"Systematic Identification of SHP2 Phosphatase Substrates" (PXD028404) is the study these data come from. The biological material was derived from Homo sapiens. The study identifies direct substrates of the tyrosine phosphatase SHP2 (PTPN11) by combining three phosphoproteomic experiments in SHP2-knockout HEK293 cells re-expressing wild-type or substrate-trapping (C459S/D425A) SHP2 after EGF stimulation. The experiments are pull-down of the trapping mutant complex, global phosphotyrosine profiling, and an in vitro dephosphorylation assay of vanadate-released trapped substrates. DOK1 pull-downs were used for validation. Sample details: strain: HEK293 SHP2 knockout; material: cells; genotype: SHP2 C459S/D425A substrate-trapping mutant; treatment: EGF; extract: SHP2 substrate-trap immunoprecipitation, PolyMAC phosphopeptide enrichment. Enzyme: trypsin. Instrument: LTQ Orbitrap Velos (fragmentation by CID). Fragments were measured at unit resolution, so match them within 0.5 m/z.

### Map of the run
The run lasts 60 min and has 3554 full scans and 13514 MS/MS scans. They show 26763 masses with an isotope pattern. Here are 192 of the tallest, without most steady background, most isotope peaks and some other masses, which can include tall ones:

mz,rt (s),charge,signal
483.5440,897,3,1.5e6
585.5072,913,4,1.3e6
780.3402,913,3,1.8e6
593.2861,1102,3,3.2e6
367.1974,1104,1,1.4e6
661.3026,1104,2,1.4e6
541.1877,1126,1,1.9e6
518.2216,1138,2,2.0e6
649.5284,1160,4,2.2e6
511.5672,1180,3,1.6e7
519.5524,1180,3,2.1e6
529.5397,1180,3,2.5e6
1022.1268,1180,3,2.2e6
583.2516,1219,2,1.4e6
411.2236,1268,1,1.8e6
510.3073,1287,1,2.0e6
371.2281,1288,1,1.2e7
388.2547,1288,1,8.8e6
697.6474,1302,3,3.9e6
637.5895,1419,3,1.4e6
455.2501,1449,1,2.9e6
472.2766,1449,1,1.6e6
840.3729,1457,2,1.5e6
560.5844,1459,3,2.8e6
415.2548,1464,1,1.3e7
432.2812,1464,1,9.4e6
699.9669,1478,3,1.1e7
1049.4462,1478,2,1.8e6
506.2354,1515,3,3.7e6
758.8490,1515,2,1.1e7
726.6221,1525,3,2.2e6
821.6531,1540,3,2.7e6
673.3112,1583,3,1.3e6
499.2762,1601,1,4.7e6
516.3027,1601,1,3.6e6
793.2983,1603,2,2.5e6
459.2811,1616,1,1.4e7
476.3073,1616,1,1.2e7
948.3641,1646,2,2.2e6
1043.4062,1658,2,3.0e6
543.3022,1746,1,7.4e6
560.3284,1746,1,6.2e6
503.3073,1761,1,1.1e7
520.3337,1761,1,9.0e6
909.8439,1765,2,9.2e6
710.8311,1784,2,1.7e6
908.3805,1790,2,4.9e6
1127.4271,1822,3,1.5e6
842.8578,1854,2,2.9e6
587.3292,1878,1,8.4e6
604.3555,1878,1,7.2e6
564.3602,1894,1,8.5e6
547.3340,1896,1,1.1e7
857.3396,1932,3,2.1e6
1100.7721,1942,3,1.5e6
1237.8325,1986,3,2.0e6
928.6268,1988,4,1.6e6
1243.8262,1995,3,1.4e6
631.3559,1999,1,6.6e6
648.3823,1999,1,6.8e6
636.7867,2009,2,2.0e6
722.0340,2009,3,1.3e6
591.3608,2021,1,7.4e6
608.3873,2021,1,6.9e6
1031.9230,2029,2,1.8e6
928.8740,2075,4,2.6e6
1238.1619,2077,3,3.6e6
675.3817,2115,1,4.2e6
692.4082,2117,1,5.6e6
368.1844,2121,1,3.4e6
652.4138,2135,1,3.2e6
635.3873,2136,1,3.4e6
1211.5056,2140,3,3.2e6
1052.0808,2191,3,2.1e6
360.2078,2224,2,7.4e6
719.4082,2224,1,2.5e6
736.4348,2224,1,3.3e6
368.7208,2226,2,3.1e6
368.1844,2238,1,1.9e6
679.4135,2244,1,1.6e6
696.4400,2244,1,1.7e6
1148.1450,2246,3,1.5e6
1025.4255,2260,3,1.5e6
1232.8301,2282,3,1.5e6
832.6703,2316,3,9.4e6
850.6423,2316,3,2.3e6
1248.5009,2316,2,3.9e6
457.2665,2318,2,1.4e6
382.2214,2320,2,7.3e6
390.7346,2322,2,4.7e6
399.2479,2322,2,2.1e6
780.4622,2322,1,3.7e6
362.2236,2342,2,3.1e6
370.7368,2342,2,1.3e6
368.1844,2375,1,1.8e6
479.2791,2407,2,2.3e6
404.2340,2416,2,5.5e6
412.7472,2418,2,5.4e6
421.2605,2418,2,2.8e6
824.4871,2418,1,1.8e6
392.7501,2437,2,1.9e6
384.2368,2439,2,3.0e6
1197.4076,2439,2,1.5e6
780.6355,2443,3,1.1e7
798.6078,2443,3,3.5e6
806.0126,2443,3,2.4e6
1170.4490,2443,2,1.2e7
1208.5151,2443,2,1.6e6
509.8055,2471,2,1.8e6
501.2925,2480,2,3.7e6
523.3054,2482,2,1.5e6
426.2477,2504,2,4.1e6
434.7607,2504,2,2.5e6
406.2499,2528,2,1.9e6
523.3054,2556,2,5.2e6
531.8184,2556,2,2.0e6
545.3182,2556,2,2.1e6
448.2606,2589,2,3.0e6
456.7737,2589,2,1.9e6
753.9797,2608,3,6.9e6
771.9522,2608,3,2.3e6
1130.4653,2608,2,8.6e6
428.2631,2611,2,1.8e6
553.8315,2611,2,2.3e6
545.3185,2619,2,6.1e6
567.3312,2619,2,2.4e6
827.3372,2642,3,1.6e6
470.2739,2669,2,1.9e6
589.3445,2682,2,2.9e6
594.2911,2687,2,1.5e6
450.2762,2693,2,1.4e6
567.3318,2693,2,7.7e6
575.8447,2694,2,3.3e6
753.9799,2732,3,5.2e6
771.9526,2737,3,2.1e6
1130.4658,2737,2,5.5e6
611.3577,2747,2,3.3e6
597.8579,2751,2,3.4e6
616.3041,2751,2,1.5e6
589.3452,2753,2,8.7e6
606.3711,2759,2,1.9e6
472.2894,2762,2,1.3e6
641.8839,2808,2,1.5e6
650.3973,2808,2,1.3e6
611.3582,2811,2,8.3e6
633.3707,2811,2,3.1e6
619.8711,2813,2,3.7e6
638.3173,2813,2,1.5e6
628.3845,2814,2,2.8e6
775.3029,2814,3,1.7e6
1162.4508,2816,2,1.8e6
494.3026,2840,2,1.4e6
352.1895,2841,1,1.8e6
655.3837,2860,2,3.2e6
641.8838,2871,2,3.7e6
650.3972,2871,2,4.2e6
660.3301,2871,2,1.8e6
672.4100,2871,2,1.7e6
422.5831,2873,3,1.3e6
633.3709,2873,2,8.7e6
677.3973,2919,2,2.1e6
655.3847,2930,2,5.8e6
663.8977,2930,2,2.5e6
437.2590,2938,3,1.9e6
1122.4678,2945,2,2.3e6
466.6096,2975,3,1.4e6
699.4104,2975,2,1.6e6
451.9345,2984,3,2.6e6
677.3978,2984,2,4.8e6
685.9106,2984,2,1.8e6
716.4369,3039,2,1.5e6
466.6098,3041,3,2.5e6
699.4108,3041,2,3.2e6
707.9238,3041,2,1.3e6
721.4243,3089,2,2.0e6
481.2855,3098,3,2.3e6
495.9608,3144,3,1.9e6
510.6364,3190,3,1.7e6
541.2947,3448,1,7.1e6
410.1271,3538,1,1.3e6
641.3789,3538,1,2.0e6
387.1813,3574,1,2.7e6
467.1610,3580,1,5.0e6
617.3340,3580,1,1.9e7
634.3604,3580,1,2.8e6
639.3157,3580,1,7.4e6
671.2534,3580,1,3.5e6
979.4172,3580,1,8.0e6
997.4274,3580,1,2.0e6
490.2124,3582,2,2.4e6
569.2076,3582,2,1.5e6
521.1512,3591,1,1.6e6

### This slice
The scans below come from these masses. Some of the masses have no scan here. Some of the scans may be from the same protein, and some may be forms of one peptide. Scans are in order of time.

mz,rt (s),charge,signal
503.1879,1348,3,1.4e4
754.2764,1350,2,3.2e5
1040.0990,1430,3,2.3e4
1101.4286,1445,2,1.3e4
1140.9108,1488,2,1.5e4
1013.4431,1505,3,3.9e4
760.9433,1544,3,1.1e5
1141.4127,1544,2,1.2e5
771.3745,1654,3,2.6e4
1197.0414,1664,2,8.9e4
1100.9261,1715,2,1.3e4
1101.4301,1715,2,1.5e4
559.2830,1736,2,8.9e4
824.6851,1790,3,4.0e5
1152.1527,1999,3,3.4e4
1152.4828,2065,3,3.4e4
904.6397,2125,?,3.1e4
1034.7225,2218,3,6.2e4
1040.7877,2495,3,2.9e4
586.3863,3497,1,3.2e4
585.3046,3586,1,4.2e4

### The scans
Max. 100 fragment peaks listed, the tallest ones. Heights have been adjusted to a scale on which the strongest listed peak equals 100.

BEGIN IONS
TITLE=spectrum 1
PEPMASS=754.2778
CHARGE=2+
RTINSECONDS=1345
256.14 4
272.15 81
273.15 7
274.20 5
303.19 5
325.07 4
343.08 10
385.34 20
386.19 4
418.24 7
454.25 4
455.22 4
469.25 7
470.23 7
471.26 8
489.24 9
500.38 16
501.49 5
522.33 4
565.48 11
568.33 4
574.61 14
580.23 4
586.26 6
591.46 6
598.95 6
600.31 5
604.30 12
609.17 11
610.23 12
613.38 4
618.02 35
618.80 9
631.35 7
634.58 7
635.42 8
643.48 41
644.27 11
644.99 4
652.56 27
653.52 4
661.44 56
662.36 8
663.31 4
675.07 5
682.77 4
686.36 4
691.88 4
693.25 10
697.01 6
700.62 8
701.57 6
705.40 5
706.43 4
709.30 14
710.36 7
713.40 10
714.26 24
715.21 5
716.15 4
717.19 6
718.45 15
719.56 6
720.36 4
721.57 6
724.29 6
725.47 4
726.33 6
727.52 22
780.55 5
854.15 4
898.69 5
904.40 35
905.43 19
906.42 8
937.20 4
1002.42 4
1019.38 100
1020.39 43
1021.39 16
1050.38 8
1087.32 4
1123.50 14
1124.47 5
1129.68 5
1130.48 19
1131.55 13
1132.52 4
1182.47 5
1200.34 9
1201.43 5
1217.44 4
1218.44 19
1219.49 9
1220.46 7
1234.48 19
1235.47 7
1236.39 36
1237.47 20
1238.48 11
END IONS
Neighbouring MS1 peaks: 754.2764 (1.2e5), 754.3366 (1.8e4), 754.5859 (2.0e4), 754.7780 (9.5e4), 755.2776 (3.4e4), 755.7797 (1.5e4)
Ions assigned:
y2: 272.15
y3: 385.34
y4: 500.38
y6: 904.40
y7: 1019.38
y8²⁺: 574.61
y9: 1234.48
y9²⁺: 618.02
y10²⁺: 661.44
b3: 274.20
b5: 489.24
b6: 604.30
b9: 1123.50
b10: 1236.39
y5-NH3: 726.33
y7-NH3: 1002.42
y8-NH3: 1130.48
y8-H2O²⁺: 565.48
y9-NH3: 1217.44
b3-H2O: 256.14
b4-H2O: 343.08
b5-H2O: 471.26
b6-H2O: 586.26
b10-H2O: 1218.44
y3 iso1: 386.19
y4 iso1: 501.49
y6 iso1: 905.43
y7 iso1: 1020.39
b9 iso1: 1124.47
y8-NH3 iso1: 1131.55
b10-H2O iso1: 1219.49
y9 iso1: 1235.47
b10 iso1: 1237.47
Putative IDs: {"DASSQDC[+58.0055]Y[+79.9663]DIPR": 0.90}
Protein: GRB2-associated-binding protein 1 (GAB1, Q13480)

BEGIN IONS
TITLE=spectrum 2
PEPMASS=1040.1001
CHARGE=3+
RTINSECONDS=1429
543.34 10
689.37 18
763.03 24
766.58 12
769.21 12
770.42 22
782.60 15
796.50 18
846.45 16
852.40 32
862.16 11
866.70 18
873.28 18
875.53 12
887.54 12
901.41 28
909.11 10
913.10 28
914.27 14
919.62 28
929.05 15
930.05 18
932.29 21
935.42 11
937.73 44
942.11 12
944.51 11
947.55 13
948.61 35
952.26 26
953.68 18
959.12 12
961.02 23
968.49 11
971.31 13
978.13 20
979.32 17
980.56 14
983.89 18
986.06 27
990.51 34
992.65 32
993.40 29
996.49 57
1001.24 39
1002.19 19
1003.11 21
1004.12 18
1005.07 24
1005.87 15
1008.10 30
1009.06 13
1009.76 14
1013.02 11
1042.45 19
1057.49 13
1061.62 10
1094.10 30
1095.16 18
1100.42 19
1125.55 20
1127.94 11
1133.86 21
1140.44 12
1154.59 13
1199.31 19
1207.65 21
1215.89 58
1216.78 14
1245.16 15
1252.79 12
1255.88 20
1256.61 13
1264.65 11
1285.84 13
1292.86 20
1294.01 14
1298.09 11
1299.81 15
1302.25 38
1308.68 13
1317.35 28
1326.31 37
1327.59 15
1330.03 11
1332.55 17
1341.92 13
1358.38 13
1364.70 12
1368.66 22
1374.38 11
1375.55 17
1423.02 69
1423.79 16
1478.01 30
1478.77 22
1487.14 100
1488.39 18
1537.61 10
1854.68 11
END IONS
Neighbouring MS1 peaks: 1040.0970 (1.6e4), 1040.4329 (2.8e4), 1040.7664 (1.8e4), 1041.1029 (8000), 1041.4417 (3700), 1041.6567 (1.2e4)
Ions assigned:
y5: 689.37
y6: 932.29
y10: 1374.38
y11: 1537.61
y14: 1854.68
y17²⁺: 1133.86
b9: 852.40
b12: 1264.65
b14²⁺: 763.03
b16²⁺: 873.28
b17²⁺: 937.73
b18²⁺: 1001.24
b20²⁺: 1094.10
b21²⁺: 1215.89
b24²⁺: 1423.02
b18-H2O²⁺: 992.65
Putative IDs: {"APQTAPSAQQQRPYGYEQGQY[+79.9663]GNY[+79.9663]QQ": 0.90}
Protein: Calcium-responsive transactivator (SS18L1, O75177)

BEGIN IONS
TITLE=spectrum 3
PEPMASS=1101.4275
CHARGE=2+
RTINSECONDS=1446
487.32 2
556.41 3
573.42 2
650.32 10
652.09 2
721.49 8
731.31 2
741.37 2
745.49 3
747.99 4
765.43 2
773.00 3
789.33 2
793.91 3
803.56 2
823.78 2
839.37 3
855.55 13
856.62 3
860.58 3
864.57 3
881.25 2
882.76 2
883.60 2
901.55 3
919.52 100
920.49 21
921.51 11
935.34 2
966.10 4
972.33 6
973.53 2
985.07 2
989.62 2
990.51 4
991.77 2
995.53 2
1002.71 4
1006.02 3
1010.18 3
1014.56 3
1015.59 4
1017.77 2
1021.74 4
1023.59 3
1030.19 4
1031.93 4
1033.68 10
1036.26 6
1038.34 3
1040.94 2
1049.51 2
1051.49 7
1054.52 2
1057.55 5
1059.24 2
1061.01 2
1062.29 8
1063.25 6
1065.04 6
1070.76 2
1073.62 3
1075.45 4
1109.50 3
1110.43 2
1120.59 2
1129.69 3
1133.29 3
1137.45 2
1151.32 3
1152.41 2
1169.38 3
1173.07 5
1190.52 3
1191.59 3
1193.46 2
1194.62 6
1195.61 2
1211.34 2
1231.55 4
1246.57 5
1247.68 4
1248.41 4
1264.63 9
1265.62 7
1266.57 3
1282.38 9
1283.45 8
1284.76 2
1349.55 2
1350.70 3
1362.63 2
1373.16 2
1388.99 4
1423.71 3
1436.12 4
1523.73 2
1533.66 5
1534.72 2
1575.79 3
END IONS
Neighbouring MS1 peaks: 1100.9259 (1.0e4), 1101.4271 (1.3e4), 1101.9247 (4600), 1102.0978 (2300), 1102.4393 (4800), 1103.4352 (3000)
Ions assigned:
y6: 650.32
y7: 721.49
y9: 919.52
y11: 1193.46
b8: 765.43
b10: 1169.38
b11: 1282.38
y9-H2O: 901.55
y10-H2O: 1014.56
b10-H2O: 1151.32
b11-H2O: 1264.63
b14-H2O: 1533.66
y9 iso1: 920.49
b10-H2O iso1: 1152.41
b11-H2O iso1: 1265.62
b11 iso1: 1283.45
b14-H2O iso1: 1534.72
Putative IDs: {"TASDTDSSY[+79.9663]C[+58.0055]IPTAGM[+15.9949]SPSR picked at isotope +1": 0.85}
Protein: GRB2-associated-binding protein 1 (GAB1, Q13480)

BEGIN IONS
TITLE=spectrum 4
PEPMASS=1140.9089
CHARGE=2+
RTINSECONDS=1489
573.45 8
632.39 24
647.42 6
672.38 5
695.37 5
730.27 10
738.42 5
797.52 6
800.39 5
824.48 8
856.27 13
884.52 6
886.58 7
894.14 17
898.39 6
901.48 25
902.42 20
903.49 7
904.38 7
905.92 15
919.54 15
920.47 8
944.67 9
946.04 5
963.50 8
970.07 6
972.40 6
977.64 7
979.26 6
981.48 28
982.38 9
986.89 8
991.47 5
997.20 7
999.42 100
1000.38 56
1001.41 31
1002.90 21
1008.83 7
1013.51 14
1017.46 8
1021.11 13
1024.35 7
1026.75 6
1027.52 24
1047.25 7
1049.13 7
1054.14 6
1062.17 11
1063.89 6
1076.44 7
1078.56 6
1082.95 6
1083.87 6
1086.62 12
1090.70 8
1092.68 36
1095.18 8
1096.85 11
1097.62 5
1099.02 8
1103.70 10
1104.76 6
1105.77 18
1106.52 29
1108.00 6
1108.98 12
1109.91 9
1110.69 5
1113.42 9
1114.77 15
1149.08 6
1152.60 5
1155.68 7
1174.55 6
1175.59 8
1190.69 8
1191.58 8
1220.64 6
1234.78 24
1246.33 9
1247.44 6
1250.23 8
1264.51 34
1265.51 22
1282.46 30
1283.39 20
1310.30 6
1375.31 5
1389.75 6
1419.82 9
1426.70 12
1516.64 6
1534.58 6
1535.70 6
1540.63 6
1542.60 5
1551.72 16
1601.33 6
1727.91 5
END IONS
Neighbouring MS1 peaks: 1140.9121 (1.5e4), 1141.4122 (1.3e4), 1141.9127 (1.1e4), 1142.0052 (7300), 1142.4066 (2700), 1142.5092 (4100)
Ions assigned:
y6: 730.27
y9: 999.42
y12: 1516.64
y19²⁺: 1090.70
b11: 1282.46
b14: 1551.72
y6-H3PO4: 632.39
y9-H3PO4: 901.48
y9-H2O: 981.48
y11-H3PO4: 1175.59
b11-H2O: 1264.51
y9-H2O iso1: 982.38
y9 iso1: 1000.38
b11-H2O iso1: 1265.51
b11 iso1: 1283.39
Putative IDs: {"TASDTDSSY[+79.9663]C[+58.0055]IPTAGM[+15.9949]S[+79.9663]PSR": 0.70, "TASDTDSSY[+79.9663]C[+58.0055]IPTAGM[+15.9949]SPS[+79.9663]R": 0.15}
The peaks do not settle the modification site.
Protein: GRB2-associated-binding protein 1 (GAB1, Q13480), if the peptide is right

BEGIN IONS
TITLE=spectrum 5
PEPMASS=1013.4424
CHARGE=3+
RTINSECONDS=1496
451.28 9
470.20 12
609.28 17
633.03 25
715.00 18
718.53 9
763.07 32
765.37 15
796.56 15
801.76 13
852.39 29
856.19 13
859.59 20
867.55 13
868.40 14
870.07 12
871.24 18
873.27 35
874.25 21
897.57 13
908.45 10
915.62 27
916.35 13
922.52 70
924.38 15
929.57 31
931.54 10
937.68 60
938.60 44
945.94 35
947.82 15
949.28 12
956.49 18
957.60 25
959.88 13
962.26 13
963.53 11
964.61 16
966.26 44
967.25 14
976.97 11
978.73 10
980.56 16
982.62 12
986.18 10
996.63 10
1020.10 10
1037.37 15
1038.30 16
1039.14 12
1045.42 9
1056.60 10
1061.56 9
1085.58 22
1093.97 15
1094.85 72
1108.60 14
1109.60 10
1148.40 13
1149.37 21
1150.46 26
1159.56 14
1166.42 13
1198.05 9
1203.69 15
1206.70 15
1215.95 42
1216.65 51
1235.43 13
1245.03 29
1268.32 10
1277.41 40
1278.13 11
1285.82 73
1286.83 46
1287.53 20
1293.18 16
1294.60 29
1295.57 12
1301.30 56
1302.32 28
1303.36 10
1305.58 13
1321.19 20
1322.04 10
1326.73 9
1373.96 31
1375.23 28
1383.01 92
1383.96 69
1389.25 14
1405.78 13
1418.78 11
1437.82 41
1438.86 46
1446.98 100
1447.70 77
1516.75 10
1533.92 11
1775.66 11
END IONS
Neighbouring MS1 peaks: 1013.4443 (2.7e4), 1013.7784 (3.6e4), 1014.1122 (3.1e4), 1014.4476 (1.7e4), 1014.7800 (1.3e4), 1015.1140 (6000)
Against scan 2, this peptide measures about 79.97 Da lighter. Shared peaks include scan 2's b14²⁺, b16²⁺, b17²⁺ and b21²⁺. Moved by the same mass, divided by the ion's charge: scan 2's b24²⁺ to 1383.01, y5 to 609.28, y6 to 852.39, y10 to 1294.60.
Ions assigned:
y5: 609.28
y6: 852.39
y8: 1037.37
y10: 1294.60
y15²⁺: 966.26
y21²⁺: 1285.82
y22²⁺: 1321.19
b11: 1108.60
b12²⁺: 633.03
b14²⁺: 763.07
b16²⁺: 873.27
b17²⁺: 937.68
b21²⁺: 1215.95
b23²⁺: 1301.30
b24²⁺: 1383.01
b25²⁺: 1446.98
b5-H2O: 451.28
b21-H2O²⁺: 1206.70
b25-H2O²⁺: 1437.82
b10-NH3 or y7-NH3: 963.53
b10 or y7: 980.56
y17²⁺ or b20²⁺: 1093.97
b11 iso1: 1109.60
y10 iso1: 1295.57
Putative IDs: {"APQTAPSAQQQRPYGYEQGQY[+79.9663]GNYQQ": 0.90}
Protein: Calcium-responsive transactivator (SS18L1, O75177)

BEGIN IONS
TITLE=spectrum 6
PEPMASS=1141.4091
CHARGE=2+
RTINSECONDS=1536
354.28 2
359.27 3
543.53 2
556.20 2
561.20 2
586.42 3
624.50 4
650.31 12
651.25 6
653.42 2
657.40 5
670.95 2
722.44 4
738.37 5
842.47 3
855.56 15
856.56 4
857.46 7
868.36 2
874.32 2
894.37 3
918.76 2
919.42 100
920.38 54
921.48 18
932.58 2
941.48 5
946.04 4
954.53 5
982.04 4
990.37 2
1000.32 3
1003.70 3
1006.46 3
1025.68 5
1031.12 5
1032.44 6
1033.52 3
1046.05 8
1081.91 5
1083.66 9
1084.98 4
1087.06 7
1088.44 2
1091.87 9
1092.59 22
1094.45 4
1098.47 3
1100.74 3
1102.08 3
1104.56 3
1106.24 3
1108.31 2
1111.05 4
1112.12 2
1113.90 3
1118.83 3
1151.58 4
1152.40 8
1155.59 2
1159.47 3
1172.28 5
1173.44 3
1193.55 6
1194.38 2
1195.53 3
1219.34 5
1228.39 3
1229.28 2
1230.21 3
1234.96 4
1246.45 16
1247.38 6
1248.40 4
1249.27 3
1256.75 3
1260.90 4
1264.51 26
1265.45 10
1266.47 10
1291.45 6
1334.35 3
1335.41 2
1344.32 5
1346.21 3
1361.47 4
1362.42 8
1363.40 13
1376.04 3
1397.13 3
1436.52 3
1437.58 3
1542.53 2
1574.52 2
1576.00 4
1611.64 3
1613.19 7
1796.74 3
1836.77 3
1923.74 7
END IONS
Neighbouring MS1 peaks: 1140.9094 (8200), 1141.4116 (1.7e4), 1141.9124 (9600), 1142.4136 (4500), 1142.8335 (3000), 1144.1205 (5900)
Ions assigned:
y3: 359.27
y6: 650.31
y9: 919.42
y10: 1032.44
y11: 1193.55
y12: 1436.52
b5: 556.20
b9: 1088.44
b10: 1249.27
b11: 1362.42
y17-H2O: 1923.74
b9-H3PO4: 990.37
b11-H3PO4: 1264.51
b11-H2O: 1344.32
b12-H3PO4: 1361.47
b13-H2O: 1542.53
parent-H3PO4²⁺: 1091.87
y6 iso1: 651.25
y9 iso1: 920.38
y10 iso1: 1033.52
y11 iso1: 1194.38
b11-H3PO4 iso1: 1265.45
y12 iso1: 1437.58
Putative IDs: {"TAS[+79.9663]DTDSSY[+79.9663]C[+58.0055]IPTAGM[+15.9949]SPSR picked at isotope +1": 0.30, "T[+79.9663]ASDTDSSY[+79.9663]C[+58.0055]IPTAGM[+15.9949]SPSR picked at isotope +1": 0.25, "TASDT[+79.9663]DSSY[+79.9663]C[+58.0055]IPTAGM[+15.9949]SPSR picked at isotope +1": 0.10}
The peaks do not settle the modification site.
Protein: GRB2-associated-binding protein 1 (GAB1, Q13480), if the peptide is right

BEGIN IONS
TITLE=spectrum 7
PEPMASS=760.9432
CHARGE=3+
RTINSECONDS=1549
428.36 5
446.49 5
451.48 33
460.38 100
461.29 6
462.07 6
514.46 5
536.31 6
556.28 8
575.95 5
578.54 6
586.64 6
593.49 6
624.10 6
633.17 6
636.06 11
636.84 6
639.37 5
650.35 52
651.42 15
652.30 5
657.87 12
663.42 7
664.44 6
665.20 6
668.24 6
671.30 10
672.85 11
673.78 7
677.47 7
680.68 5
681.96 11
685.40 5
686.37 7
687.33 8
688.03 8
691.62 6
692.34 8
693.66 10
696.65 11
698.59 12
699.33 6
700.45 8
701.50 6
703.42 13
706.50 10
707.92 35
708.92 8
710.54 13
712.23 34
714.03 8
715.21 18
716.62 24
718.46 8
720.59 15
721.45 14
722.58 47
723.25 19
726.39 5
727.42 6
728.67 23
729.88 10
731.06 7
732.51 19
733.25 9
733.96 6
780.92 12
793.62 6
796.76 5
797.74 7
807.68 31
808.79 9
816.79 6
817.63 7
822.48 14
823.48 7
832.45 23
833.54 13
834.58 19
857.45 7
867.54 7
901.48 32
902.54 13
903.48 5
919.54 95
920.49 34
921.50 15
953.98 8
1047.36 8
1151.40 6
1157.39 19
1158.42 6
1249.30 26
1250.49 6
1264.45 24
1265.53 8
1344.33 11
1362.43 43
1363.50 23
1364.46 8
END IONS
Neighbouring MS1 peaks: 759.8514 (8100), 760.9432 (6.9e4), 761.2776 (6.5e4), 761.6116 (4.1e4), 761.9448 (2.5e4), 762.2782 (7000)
Ions assigned:
y5: 593.49
y6: 650.35
y8: 822.48
y9: 919.54
y9²⁺: 460.38
y16²⁺: 953.98
b10: 1249.30
b11: 1362.43
b11²⁺: 681.96
b13²⁺: 780.92
y4-H2O: 428.36
y7-H2O: 703.42
y9-H2O: 901.48
b10-H3PO4: 1151.40
b11-H3PO4: 1264.45
b11-H2O²⁺: 672.85
b14-H2O²⁺: 807.68
parent-H3PO4³⁺: 728.67
y6 iso1: 651.42
y8 iso1: 823.48
y9-H2O iso1: 902.54
y9 iso1: 920.49
b10 iso1: 1250.49
b11-H3PO4 iso1: 1265.53
b11 iso1: 1363.50
Putative IDs: {"TASDTDS[+79.9663]S[+79.9663]YC[+58.0055]IPTAGM[+15.9949]SPSR": 0.10, "TAS[+79.9663]DTDSS[+79.9663]YC[+58.0055]IPTAGM[+15.9949]SPSR": 0.10, "TAS[+79.9663]DTDSSY[+79.9663]C[+58.0055]IPTAGM[+15.9949]SPSR": 0.10, "TAS[+79.9663]DTDS[+79.9663]SYC[+58.0055]IPTAGM[+15.9949]SPSR": 0.10}
The peaks do not settle the modification site.
Protein: GRB2-associated-binding protein 1 (GAB1, Q13480), if the peptide is right

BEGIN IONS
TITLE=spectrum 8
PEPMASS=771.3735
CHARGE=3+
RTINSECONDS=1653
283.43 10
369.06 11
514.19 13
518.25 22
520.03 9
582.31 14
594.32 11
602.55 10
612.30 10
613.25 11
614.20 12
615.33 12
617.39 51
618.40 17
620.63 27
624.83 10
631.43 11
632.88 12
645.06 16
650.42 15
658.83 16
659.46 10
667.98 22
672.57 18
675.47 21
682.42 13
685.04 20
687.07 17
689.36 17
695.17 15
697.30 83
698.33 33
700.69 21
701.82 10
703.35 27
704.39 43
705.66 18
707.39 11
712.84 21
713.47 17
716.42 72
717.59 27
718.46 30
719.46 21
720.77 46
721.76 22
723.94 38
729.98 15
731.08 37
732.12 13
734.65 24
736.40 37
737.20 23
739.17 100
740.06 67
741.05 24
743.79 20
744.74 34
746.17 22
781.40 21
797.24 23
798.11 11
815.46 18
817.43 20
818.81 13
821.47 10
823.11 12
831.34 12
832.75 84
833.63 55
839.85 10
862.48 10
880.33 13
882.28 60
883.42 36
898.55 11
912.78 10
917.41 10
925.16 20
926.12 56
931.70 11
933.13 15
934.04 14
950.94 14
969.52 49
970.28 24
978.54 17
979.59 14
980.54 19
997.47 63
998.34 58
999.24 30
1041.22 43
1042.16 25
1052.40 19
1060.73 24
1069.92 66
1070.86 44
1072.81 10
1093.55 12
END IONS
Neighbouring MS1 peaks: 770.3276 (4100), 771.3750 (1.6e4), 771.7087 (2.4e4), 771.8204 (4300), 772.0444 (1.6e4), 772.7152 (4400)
Ions assigned:
y4: 518.25
y5: 617.39
y6: 716.42
y7: 815.46
y8: 978.54
y9: 1093.55
y13²⁺: 797.24
y14²⁺: 832.75
y15²⁺: 882.28
y18²⁺: 997.47
y19²⁺: 1041.22
y20²⁺: 1069.92
b14²⁺: 667.98
b10-H2O: 817.43
y5 iso1: 618.40
y6 iso1: 717.59
Putative IDs: {"SSGSGSSVADERVDYVVVDQQK": 0.99}
Protein: GRB2-associated-binding protein 1 (GAB1, Q13480)

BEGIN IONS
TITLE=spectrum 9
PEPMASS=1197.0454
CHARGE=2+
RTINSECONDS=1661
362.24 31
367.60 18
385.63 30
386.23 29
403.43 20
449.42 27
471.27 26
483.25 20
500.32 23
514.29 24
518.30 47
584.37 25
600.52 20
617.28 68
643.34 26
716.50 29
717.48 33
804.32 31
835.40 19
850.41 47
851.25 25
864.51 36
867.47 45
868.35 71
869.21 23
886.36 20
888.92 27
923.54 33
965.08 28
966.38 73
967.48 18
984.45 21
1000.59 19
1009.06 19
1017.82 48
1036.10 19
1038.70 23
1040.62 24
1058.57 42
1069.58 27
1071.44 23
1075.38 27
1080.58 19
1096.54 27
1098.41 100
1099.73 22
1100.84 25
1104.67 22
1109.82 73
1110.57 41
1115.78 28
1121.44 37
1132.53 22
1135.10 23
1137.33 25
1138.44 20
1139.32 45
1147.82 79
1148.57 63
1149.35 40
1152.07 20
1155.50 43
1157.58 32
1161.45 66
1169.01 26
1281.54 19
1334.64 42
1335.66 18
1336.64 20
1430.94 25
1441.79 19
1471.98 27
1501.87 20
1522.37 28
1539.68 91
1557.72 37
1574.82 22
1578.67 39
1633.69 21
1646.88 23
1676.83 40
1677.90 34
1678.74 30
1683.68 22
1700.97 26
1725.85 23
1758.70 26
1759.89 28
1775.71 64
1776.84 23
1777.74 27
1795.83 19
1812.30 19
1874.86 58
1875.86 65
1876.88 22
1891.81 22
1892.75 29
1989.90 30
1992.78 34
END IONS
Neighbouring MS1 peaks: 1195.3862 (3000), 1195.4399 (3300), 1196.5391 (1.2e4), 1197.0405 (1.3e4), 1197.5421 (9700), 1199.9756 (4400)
Ions assigned:
y4: 518.30
y5: 617.28
y6: 716.50
y8: 1058.57
y12: 1557.72
y17²⁺: 1009.06
y20²⁺: 1109.82
b10: 835.40
b14: 1334.64
b16: 1676.83
b17: 1775.71
b18: 1874.86
b19: 1989.90
y3-NH3: 386.23
y4-H2O: 500.32
y14-H2O: 1725.85
b17-NH3: 1758.70
b14 iso1: 1335.66
b16 iso1: 1677.90
b17-NH3 iso1: 1759.89
b17 iso1: 1776.84
b18 iso1: 1875.86
Putative IDs: {"SSGSGSSVADERVDY[+79.9663]VVVDQQK picked at isotope +1": 0.90}
Protein: GRB2-associated-binding protein 1 (GAB1, Q13480)

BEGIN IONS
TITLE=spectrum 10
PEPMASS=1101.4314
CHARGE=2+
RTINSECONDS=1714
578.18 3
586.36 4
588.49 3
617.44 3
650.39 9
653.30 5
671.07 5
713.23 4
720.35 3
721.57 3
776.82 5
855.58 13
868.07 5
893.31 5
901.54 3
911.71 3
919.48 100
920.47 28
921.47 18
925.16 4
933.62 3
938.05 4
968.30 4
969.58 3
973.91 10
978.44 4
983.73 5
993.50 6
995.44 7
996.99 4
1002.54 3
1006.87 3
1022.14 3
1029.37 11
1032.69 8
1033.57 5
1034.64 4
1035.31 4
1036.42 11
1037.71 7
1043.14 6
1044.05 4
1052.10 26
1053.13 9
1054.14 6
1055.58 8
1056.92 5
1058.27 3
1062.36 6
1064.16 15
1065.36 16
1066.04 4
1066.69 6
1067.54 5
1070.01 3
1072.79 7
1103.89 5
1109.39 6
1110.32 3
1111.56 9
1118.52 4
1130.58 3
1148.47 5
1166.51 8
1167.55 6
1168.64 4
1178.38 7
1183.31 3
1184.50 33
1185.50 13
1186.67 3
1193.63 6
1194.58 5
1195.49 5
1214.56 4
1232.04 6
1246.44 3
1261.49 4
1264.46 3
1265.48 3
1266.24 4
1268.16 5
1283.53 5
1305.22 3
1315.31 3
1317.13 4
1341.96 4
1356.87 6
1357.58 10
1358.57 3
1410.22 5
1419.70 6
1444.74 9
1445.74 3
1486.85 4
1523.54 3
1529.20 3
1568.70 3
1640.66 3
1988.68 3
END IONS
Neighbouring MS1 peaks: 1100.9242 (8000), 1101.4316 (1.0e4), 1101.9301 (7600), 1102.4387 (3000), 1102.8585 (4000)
Ions assigned:
y6: 650.39
y7: 721.57
y9: 919.48
y10: 1032.69
y11: 1193.63
y9-H2O: 901.54
b11-H3PO4: 1184.50
b11-H2O: 1264.46
parent-H3PO4²⁺: 1052.10
y9 iso1: 920.47
y10 iso1: 1033.57
b11-H3PO4 iso1: 1185.50
y11 iso1: 1194.58
Putative IDs: {"TASDTDSS[+79.9663]YC[+58.0055]IPTAGM[+15.9949]SPSR picked at isotope +1": 0.30, "TAS[+79.9663]DTDSSYC[+58.0055]IPTAGM[+15.9949]SPSR picked at isotope +1": 0.25, "T[+79.9663]ASDTDSSYC[+58.0055]IPTAGM[+15.9949]SPSR picked at isotope +1": 0.20, "TASDT[+79.9663]DSSYC[+58.0055]IPTAGM[+15.9949]SPSR picked at isotope +1": 0.05}
The peaks do not settle the modification site.
Protein: GRB2-associated-binding protein 1 (GAB1, Q13480)

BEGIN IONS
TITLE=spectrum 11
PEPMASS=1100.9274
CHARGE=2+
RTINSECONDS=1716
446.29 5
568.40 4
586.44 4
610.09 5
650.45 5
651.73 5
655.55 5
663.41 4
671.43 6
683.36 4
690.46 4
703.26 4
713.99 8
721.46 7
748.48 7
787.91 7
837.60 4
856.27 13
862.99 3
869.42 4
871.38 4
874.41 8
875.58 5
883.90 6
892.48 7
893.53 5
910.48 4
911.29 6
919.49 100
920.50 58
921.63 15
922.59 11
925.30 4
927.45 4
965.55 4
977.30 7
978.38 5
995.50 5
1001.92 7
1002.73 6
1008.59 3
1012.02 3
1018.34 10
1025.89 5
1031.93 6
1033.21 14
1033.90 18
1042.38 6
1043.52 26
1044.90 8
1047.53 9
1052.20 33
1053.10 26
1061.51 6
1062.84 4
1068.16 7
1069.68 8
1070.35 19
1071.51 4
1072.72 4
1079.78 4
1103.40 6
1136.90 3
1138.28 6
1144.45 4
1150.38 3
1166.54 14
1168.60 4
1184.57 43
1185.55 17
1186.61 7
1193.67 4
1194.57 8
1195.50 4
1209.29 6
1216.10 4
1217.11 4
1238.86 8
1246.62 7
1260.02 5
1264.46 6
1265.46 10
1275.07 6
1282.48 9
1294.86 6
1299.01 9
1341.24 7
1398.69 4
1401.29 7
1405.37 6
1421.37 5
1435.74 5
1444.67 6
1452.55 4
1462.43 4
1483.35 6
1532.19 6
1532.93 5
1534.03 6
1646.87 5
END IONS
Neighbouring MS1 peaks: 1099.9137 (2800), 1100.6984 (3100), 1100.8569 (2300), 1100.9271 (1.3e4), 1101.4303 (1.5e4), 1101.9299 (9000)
Ions assigned:
y4: 446.29
y7: 721.46
y9: 919.49
y11: 1193.67
b11: 1282.48
b9-H3PO4: 910.48
b11-H3PO4: 1184.57
b11-H2O: 1264.46
b13-H2O: 1462.43
parent-H3PO4²⁺: 1052.20
y9 iso1: 920.50
b11-H3PO4 iso1: 1185.55
Putative IDs: {"TASDTDSS[+79.9663]YC[+58.0055]IPTAGM[+15.9949]SPSR": 0.35, "TASDTDS[+79.9663]SYC[+58.0055]IPTAGM[+15.9949]SPSR": 0.25, "T[+79.9663]ASDTDSSYC[+58.0055]IPTAGM[+15.9949]SPSR": 0.15, "TAS[+79.9663]DTDSSYC[+58.0055]IPTAGM[+15.9949]SPSR": 0.10}
The peaks do not settle the modification site.
Protein: GRB2-associated-binding protein 1 (GAB1, Q13480), if the peptide is right

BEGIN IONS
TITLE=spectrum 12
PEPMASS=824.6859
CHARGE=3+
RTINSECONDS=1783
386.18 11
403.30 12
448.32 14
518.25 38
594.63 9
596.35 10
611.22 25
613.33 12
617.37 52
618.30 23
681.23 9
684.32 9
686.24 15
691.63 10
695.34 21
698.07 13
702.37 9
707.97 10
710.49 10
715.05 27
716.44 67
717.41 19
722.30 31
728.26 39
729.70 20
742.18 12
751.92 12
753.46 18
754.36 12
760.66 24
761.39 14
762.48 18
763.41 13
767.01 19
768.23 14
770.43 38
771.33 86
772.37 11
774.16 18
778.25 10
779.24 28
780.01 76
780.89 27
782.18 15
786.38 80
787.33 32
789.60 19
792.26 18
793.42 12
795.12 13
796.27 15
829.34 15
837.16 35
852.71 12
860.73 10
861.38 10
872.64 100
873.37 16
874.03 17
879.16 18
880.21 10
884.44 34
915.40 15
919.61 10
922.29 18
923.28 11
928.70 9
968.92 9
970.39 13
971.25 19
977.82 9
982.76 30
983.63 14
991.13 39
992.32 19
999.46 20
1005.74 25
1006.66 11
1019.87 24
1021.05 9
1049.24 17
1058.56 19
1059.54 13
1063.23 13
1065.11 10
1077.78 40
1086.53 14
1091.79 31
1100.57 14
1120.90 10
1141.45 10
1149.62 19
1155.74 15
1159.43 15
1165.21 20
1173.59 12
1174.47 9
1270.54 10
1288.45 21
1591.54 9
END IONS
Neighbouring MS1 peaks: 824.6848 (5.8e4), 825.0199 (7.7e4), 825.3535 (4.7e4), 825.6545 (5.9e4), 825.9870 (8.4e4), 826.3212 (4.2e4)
Compared with scan 8, the neutral mass is about 159.94 Da heavier. Shared peaks include scan 8's y4, y5 and y6. Shifted by that mass, divided by the ion's charge: that scan's y18²⁺ to 1077.78, y20²⁺ to 1149.62.
Ions assigned:
y3: 403.30
y4: 518.25
y5: 617.37
y6: 716.44
y8: 1058.56
y9: 1173.59
y11²⁺: 715.05
y13²⁺: 837.16
y14²⁺: 872.64
y15²⁺: 922.29
y16²⁺: 1005.74
y17²⁺: 1049.24
y18²⁺: 1077.78
y20²⁺: 1149.62
b10: 915.40
b14²⁺: 707.97
b15²⁺: 829.34
b9-H3PO4: 702.37
parent-H3PO4³⁺: 792.26
y5 iso1: 618.30
y6 iso1: 717.41
y8 iso1: 1059.54
y9 iso1: 1174.47
Putative IDs: {"SSGSGSS[+79.9663]VADERVDY[+79.9663]VVVDQQK": 0.50, "SSGSGS[+79.9663]SVADERVDY[+79.9663]VVVDQQK": 0.35, "SSGS[+79.9663]GSSVADERVDY[+79.9663]VVVDQQK": 0.10}
The peaks do not settle the modification site.
Protein: GRB2-associated-binding protein 1 (GAB1, Q13480)

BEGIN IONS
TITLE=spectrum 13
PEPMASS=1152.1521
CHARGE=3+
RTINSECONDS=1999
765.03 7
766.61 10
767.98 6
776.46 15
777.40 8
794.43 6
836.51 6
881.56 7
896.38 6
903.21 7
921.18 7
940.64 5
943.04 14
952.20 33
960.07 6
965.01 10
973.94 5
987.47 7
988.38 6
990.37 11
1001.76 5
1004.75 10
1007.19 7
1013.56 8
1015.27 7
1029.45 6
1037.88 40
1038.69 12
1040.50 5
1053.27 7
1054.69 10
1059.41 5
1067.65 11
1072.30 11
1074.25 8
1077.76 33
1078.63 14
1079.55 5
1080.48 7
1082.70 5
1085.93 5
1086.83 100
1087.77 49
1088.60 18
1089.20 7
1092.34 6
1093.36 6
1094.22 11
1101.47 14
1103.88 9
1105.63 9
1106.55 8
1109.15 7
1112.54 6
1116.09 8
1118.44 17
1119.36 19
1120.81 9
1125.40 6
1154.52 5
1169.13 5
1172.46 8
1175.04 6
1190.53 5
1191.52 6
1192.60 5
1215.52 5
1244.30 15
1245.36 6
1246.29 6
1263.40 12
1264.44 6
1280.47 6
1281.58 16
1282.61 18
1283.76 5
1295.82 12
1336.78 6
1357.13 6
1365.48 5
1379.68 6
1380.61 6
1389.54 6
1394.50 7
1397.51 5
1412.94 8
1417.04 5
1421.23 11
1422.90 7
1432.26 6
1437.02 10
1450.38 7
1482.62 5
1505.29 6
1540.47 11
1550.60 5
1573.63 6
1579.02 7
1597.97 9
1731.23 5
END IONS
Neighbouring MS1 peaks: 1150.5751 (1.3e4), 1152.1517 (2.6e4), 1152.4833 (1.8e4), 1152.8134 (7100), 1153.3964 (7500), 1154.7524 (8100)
Ions assigned:
y7: 776.46
y10: 1105.63
y17²⁺: 952.20
y20²⁺: 1086.83
b11: 1282.61
b9-H2O or y9: 990.37
b29²⁺ or y28²⁺: 1597.97
y7 iso1: 777.40
y10 iso1: 1106.55
Putative IDs: {"TASDTDSSY[+79.9663]C[+58.0055]IPTAGM[+15.9949]S[+79.9663]PSRSN[+0.9840]TISTVDLNK": 0.40, "TASDTDSSY[+79.9663]C[+58.0055]IPTAGM[+15.9949]S[+79.9663]PSRSNTISTVDLNK picked at isotope +1": 0.25, "TASDTDSSY[+79.9663]C[+58.0055]IPTAGM[+15.9949]S[+79.9663]PSRSNTISTVDLN[+0.9840]K": 0.10}
The extra dalton could be deamidation or an isotope peak.
Protein: GRB2-associated-binding protein 1 (GAB1, Q13480), if the peptide is right

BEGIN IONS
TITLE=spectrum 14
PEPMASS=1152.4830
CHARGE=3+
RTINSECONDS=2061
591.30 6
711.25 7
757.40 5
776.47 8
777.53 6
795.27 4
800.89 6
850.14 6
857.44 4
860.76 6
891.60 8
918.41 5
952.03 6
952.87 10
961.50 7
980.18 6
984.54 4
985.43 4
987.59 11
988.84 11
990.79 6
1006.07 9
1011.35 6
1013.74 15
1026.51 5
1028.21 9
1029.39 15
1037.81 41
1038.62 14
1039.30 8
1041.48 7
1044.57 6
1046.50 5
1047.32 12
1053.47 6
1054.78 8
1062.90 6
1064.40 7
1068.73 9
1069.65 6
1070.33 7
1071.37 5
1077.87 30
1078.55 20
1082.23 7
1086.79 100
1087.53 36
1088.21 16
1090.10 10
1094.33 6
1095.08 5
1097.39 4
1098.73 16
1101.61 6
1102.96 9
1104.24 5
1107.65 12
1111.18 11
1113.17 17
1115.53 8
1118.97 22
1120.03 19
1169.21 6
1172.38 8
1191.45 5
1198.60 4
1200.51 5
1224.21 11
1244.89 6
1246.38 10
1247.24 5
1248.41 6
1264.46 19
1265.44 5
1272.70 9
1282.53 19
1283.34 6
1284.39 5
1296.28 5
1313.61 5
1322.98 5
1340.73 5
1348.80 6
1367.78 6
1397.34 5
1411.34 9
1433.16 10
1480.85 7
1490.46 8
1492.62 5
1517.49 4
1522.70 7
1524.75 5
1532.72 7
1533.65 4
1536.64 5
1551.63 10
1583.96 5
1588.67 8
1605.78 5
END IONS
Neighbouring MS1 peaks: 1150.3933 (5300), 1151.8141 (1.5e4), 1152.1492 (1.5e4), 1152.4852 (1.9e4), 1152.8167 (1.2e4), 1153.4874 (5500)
Ions assigned:
y7: 776.47
y17²⁺: 952.03
y18²⁺: 987.59
y20²⁺: 1086.79
b6: 591.30
b10: 1169.21
b11: 1282.53
b14: 1551.63
y10-NH3: 1087.53
y23-H3PO4²⁺: 1296.28
b11-H2O: 1264.46
b17-H2O²⁺: 952.87
y19²⁺ or y20-H3PO4²⁺: 1037.81
y20-H2O²⁺ or y20-NH3²⁺: 1077.87
b11-H2O iso1: 1265.44
b11 iso1: 1283.34
Putative IDs: {"TASDTDSSY[+79.9663]C[+58.0055]IPTAGM[+15.9949]S[+79.9663]PSRSNTISTVDLNK picked at isotope +2": 0.30, "TASDTDS[+79.9663]SYC[+58.0055]IPTAGM[+15.9949]S[+79.9663]PSRSNTISTVDLNK picked at isotope +2": 0.10, "TASDTDSS[+79.9663]YC[+58.0055]IPTAGM[+15.9949]S[+79.9663]PSRSNTISTVDLNK picked at isotope +2": 0.10, "TAS[+79.9663]DTDSSYC[+58.0055]IPTAGM[+15.9949]S[+79.9663]PSRSNTISTVDLNK picked at isotope +2": 0.05}
The peaks do not settle the modification site.
Protein: GRB2-associated-binding protein 1 (GAB1, Q13480), if the peptide is right

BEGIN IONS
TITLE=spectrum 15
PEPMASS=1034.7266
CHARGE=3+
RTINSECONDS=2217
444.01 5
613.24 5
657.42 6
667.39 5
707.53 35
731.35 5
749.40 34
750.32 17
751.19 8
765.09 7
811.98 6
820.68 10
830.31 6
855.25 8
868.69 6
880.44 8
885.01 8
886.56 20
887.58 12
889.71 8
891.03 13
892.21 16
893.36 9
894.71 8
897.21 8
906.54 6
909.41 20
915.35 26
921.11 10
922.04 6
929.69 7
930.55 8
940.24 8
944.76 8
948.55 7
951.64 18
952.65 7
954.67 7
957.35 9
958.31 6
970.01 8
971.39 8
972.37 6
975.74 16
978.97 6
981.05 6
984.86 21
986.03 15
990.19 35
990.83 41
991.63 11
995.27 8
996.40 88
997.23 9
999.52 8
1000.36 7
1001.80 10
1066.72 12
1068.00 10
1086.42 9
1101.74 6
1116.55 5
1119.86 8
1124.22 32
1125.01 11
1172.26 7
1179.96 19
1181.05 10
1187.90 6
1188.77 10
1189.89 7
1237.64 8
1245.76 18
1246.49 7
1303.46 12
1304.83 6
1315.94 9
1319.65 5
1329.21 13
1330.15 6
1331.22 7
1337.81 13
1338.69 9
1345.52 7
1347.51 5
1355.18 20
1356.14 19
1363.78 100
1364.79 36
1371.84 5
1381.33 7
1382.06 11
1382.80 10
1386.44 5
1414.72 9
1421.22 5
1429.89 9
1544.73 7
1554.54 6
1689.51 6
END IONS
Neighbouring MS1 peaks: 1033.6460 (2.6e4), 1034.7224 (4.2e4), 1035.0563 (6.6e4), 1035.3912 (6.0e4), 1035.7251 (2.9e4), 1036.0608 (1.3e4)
Ions assigned:
y7: 749.40
y8: 886.56
y9: 999.52
y12²⁺: 707.53
y13²⁺: 765.09
y16²⁺: 951.64
y18²⁺: 1066.72
y19²⁺: 1124.22
y20²⁺: 1188.77
y21²⁺: 1245.76
y22²⁺: 1303.46
b6: 613.24
b9: 971.39
b10: 1086.42
b15: 1689.51
y7-H2O: 731.35
y23-H3PO4²⁺: 1337.81
b13-H3PO4: 1347.51
y24²⁺ or b26-H3PO4²⁺: 1429.89
y7 iso1: 750.32
y8 iso1: 887.58
Putative IDs: {"SGVSS[+79.9663]DNEDDDDEEDGNY[+79.9663]LHPSLFASK": 0.60, "SGVS[+79.9663]SDNEDDDDEEDGNY[+79.9663]LHPSLFASK": 0.25, "S[+79.9663]GVSSDNEDDDDEEDGNY[+79.9663]LHPSLFASK": 0.10}
The peaks do not settle the modification site.
Protein: Splicing factor, suppressor of white-apricot homolog (SFSWAP, Q12872)

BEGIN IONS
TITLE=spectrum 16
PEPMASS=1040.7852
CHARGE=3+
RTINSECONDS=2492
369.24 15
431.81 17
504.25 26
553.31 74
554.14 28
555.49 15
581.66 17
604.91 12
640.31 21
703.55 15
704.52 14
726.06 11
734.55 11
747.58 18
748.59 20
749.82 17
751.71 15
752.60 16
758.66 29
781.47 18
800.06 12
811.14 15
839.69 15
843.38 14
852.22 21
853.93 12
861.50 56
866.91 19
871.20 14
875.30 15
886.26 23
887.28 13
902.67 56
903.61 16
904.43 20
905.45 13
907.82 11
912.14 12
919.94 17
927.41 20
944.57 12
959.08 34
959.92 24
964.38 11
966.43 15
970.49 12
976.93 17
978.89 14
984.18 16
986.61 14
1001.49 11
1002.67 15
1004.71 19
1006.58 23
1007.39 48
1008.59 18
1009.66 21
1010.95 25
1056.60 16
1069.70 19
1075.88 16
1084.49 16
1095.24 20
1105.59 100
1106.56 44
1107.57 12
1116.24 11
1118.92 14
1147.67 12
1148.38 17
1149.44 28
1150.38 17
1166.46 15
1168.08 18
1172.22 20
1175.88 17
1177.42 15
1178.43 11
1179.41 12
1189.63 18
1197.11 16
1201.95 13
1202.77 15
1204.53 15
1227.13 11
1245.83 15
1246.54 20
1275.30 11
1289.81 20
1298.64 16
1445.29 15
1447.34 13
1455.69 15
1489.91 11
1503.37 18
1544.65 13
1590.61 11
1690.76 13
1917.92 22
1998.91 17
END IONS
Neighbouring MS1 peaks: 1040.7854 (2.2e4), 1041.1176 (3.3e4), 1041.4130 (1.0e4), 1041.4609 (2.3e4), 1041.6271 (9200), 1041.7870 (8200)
Ions assigned:
y3: 369.24
y7: 861.50
y9: 1105.59
y9²⁺: 553.31
y10: 1204.53
y12²⁺: 781.47
y13: 1690.76
y19²⁺: 1175.88
b10: 944.57
b12: 1202.77
b17²⁺: 959.08
y7-H2O: 843.38
y9-H3PO4: 1007.39
y12-NH3: 1544.65
b10-NH3: 927.41
y9 iso1: 1106.56
Putative IDs: {"NVLTVGSVSSEELDENY[+79.9663]VPM[+15.9949]NPNS[+79.9663]PPR": 0.95}
Protein: GRB2-associated-binding protein 1 (GAB1, Q13480)

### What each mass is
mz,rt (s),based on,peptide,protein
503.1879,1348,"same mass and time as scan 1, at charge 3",DASSQDC[+58.0055]Y[+79.9663]DIPR,GAB1
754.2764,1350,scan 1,DASSQDC[+58.0055]Y[+79.9663]DIPR,GAB1
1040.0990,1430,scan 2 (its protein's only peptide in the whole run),APQTAPSAQQQRPYGYEQGQY[+79.9663]GNY[+79.9663]QQ,SS18L1 (rests on one peptide)
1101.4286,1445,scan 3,TASDTDSSY[+79.9663]C[+58.0055]IPTAGM[+15.9949]SPSR picked at isotope +1,GAB1
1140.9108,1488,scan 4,TASDTDSSY[+79.9663]C[+58.0055]IPTAGM[+15.9949]S[+79.9663]PSR (uncertain),"GAB1, if the peptide is right"
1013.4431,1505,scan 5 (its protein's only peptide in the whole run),APQTAPSAQQQRPYGYEQGQY[+79.9663]GNYQQ,SS18L1 (rests on one peptide)
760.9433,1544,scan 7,TASDTDS[+79.9663]S[+79.9663]YC[+58.0055]IPTAGM[+15.9949]SPSR (only a guess),"GAB1, if the peptide is right"
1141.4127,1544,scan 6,TAS[+79.9663]DTDSSY[+79.9663]C[+58.0055]IPTAGM[+15.9949]SPSR picked at isotope +1 (only a guess),"GAB1, if the peptide is right"
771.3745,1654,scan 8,SSGSGSSVADERVDYVVVDQQK,GAB1
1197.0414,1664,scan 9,SSGSGSSVADERVDY[+79.9663]VVVDQQK picked at isotope +1,GAB1
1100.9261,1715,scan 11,TASDTDSS[+79.9663]YC[+58.0055]IPTAGM[+15.9949]SPSR (only a guess),"GAB1, if the peptide is right"
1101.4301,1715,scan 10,TASDTDSS[+79.9663]YC[+58.0055]IPTAGM[+15.9949]SPSR picked at isotope +1 (site uncertain),GAB1
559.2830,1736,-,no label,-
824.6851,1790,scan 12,SSGSGSS[+79.9663]VADERVDY[+79.9663]VVVDQQK (site uncertain),GAB1
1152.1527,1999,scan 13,TASDTDSSY[+79.9663]C[+58.0055]IPTAGM[+15.9949]S[+79.9663]PSRSN[+0.9840]TISTVDLNK (only a guess),"GAB1, if the peptide is right"
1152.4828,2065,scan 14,TASDTDSSY[+79.9663]C[+58.0055]IPTAGM[+15.9949]S[+79.9663]PSRSNTISTVDLNK picked at isotope +2 (only a guess),"GAB1, if the peptide is right"
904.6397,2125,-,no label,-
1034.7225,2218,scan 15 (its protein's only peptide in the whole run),SGVSS[+79.9663]DNEDDDDEEDGNY[+79.9663]LHPSLFASK (site uncertain),SFSWAP (rests on one peptide)
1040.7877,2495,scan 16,NVLTVGSVSSEELDENY[+79.9663]VPM[+15.9949]NPNS[+79.9663]PPR,GAB1
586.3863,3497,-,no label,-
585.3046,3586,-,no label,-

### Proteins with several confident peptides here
- Scans 1, 3, 8, 9, 10, 12 and 16: 4 peptides of GRB2-associated-binding protein 1 (GAB1, Q13480). These scans cover residues 365-384, 399-410, 431-457 and 645-666 of its 694 residues. Scans 4, 6, 7, 11, 13 and 14 may belong here too.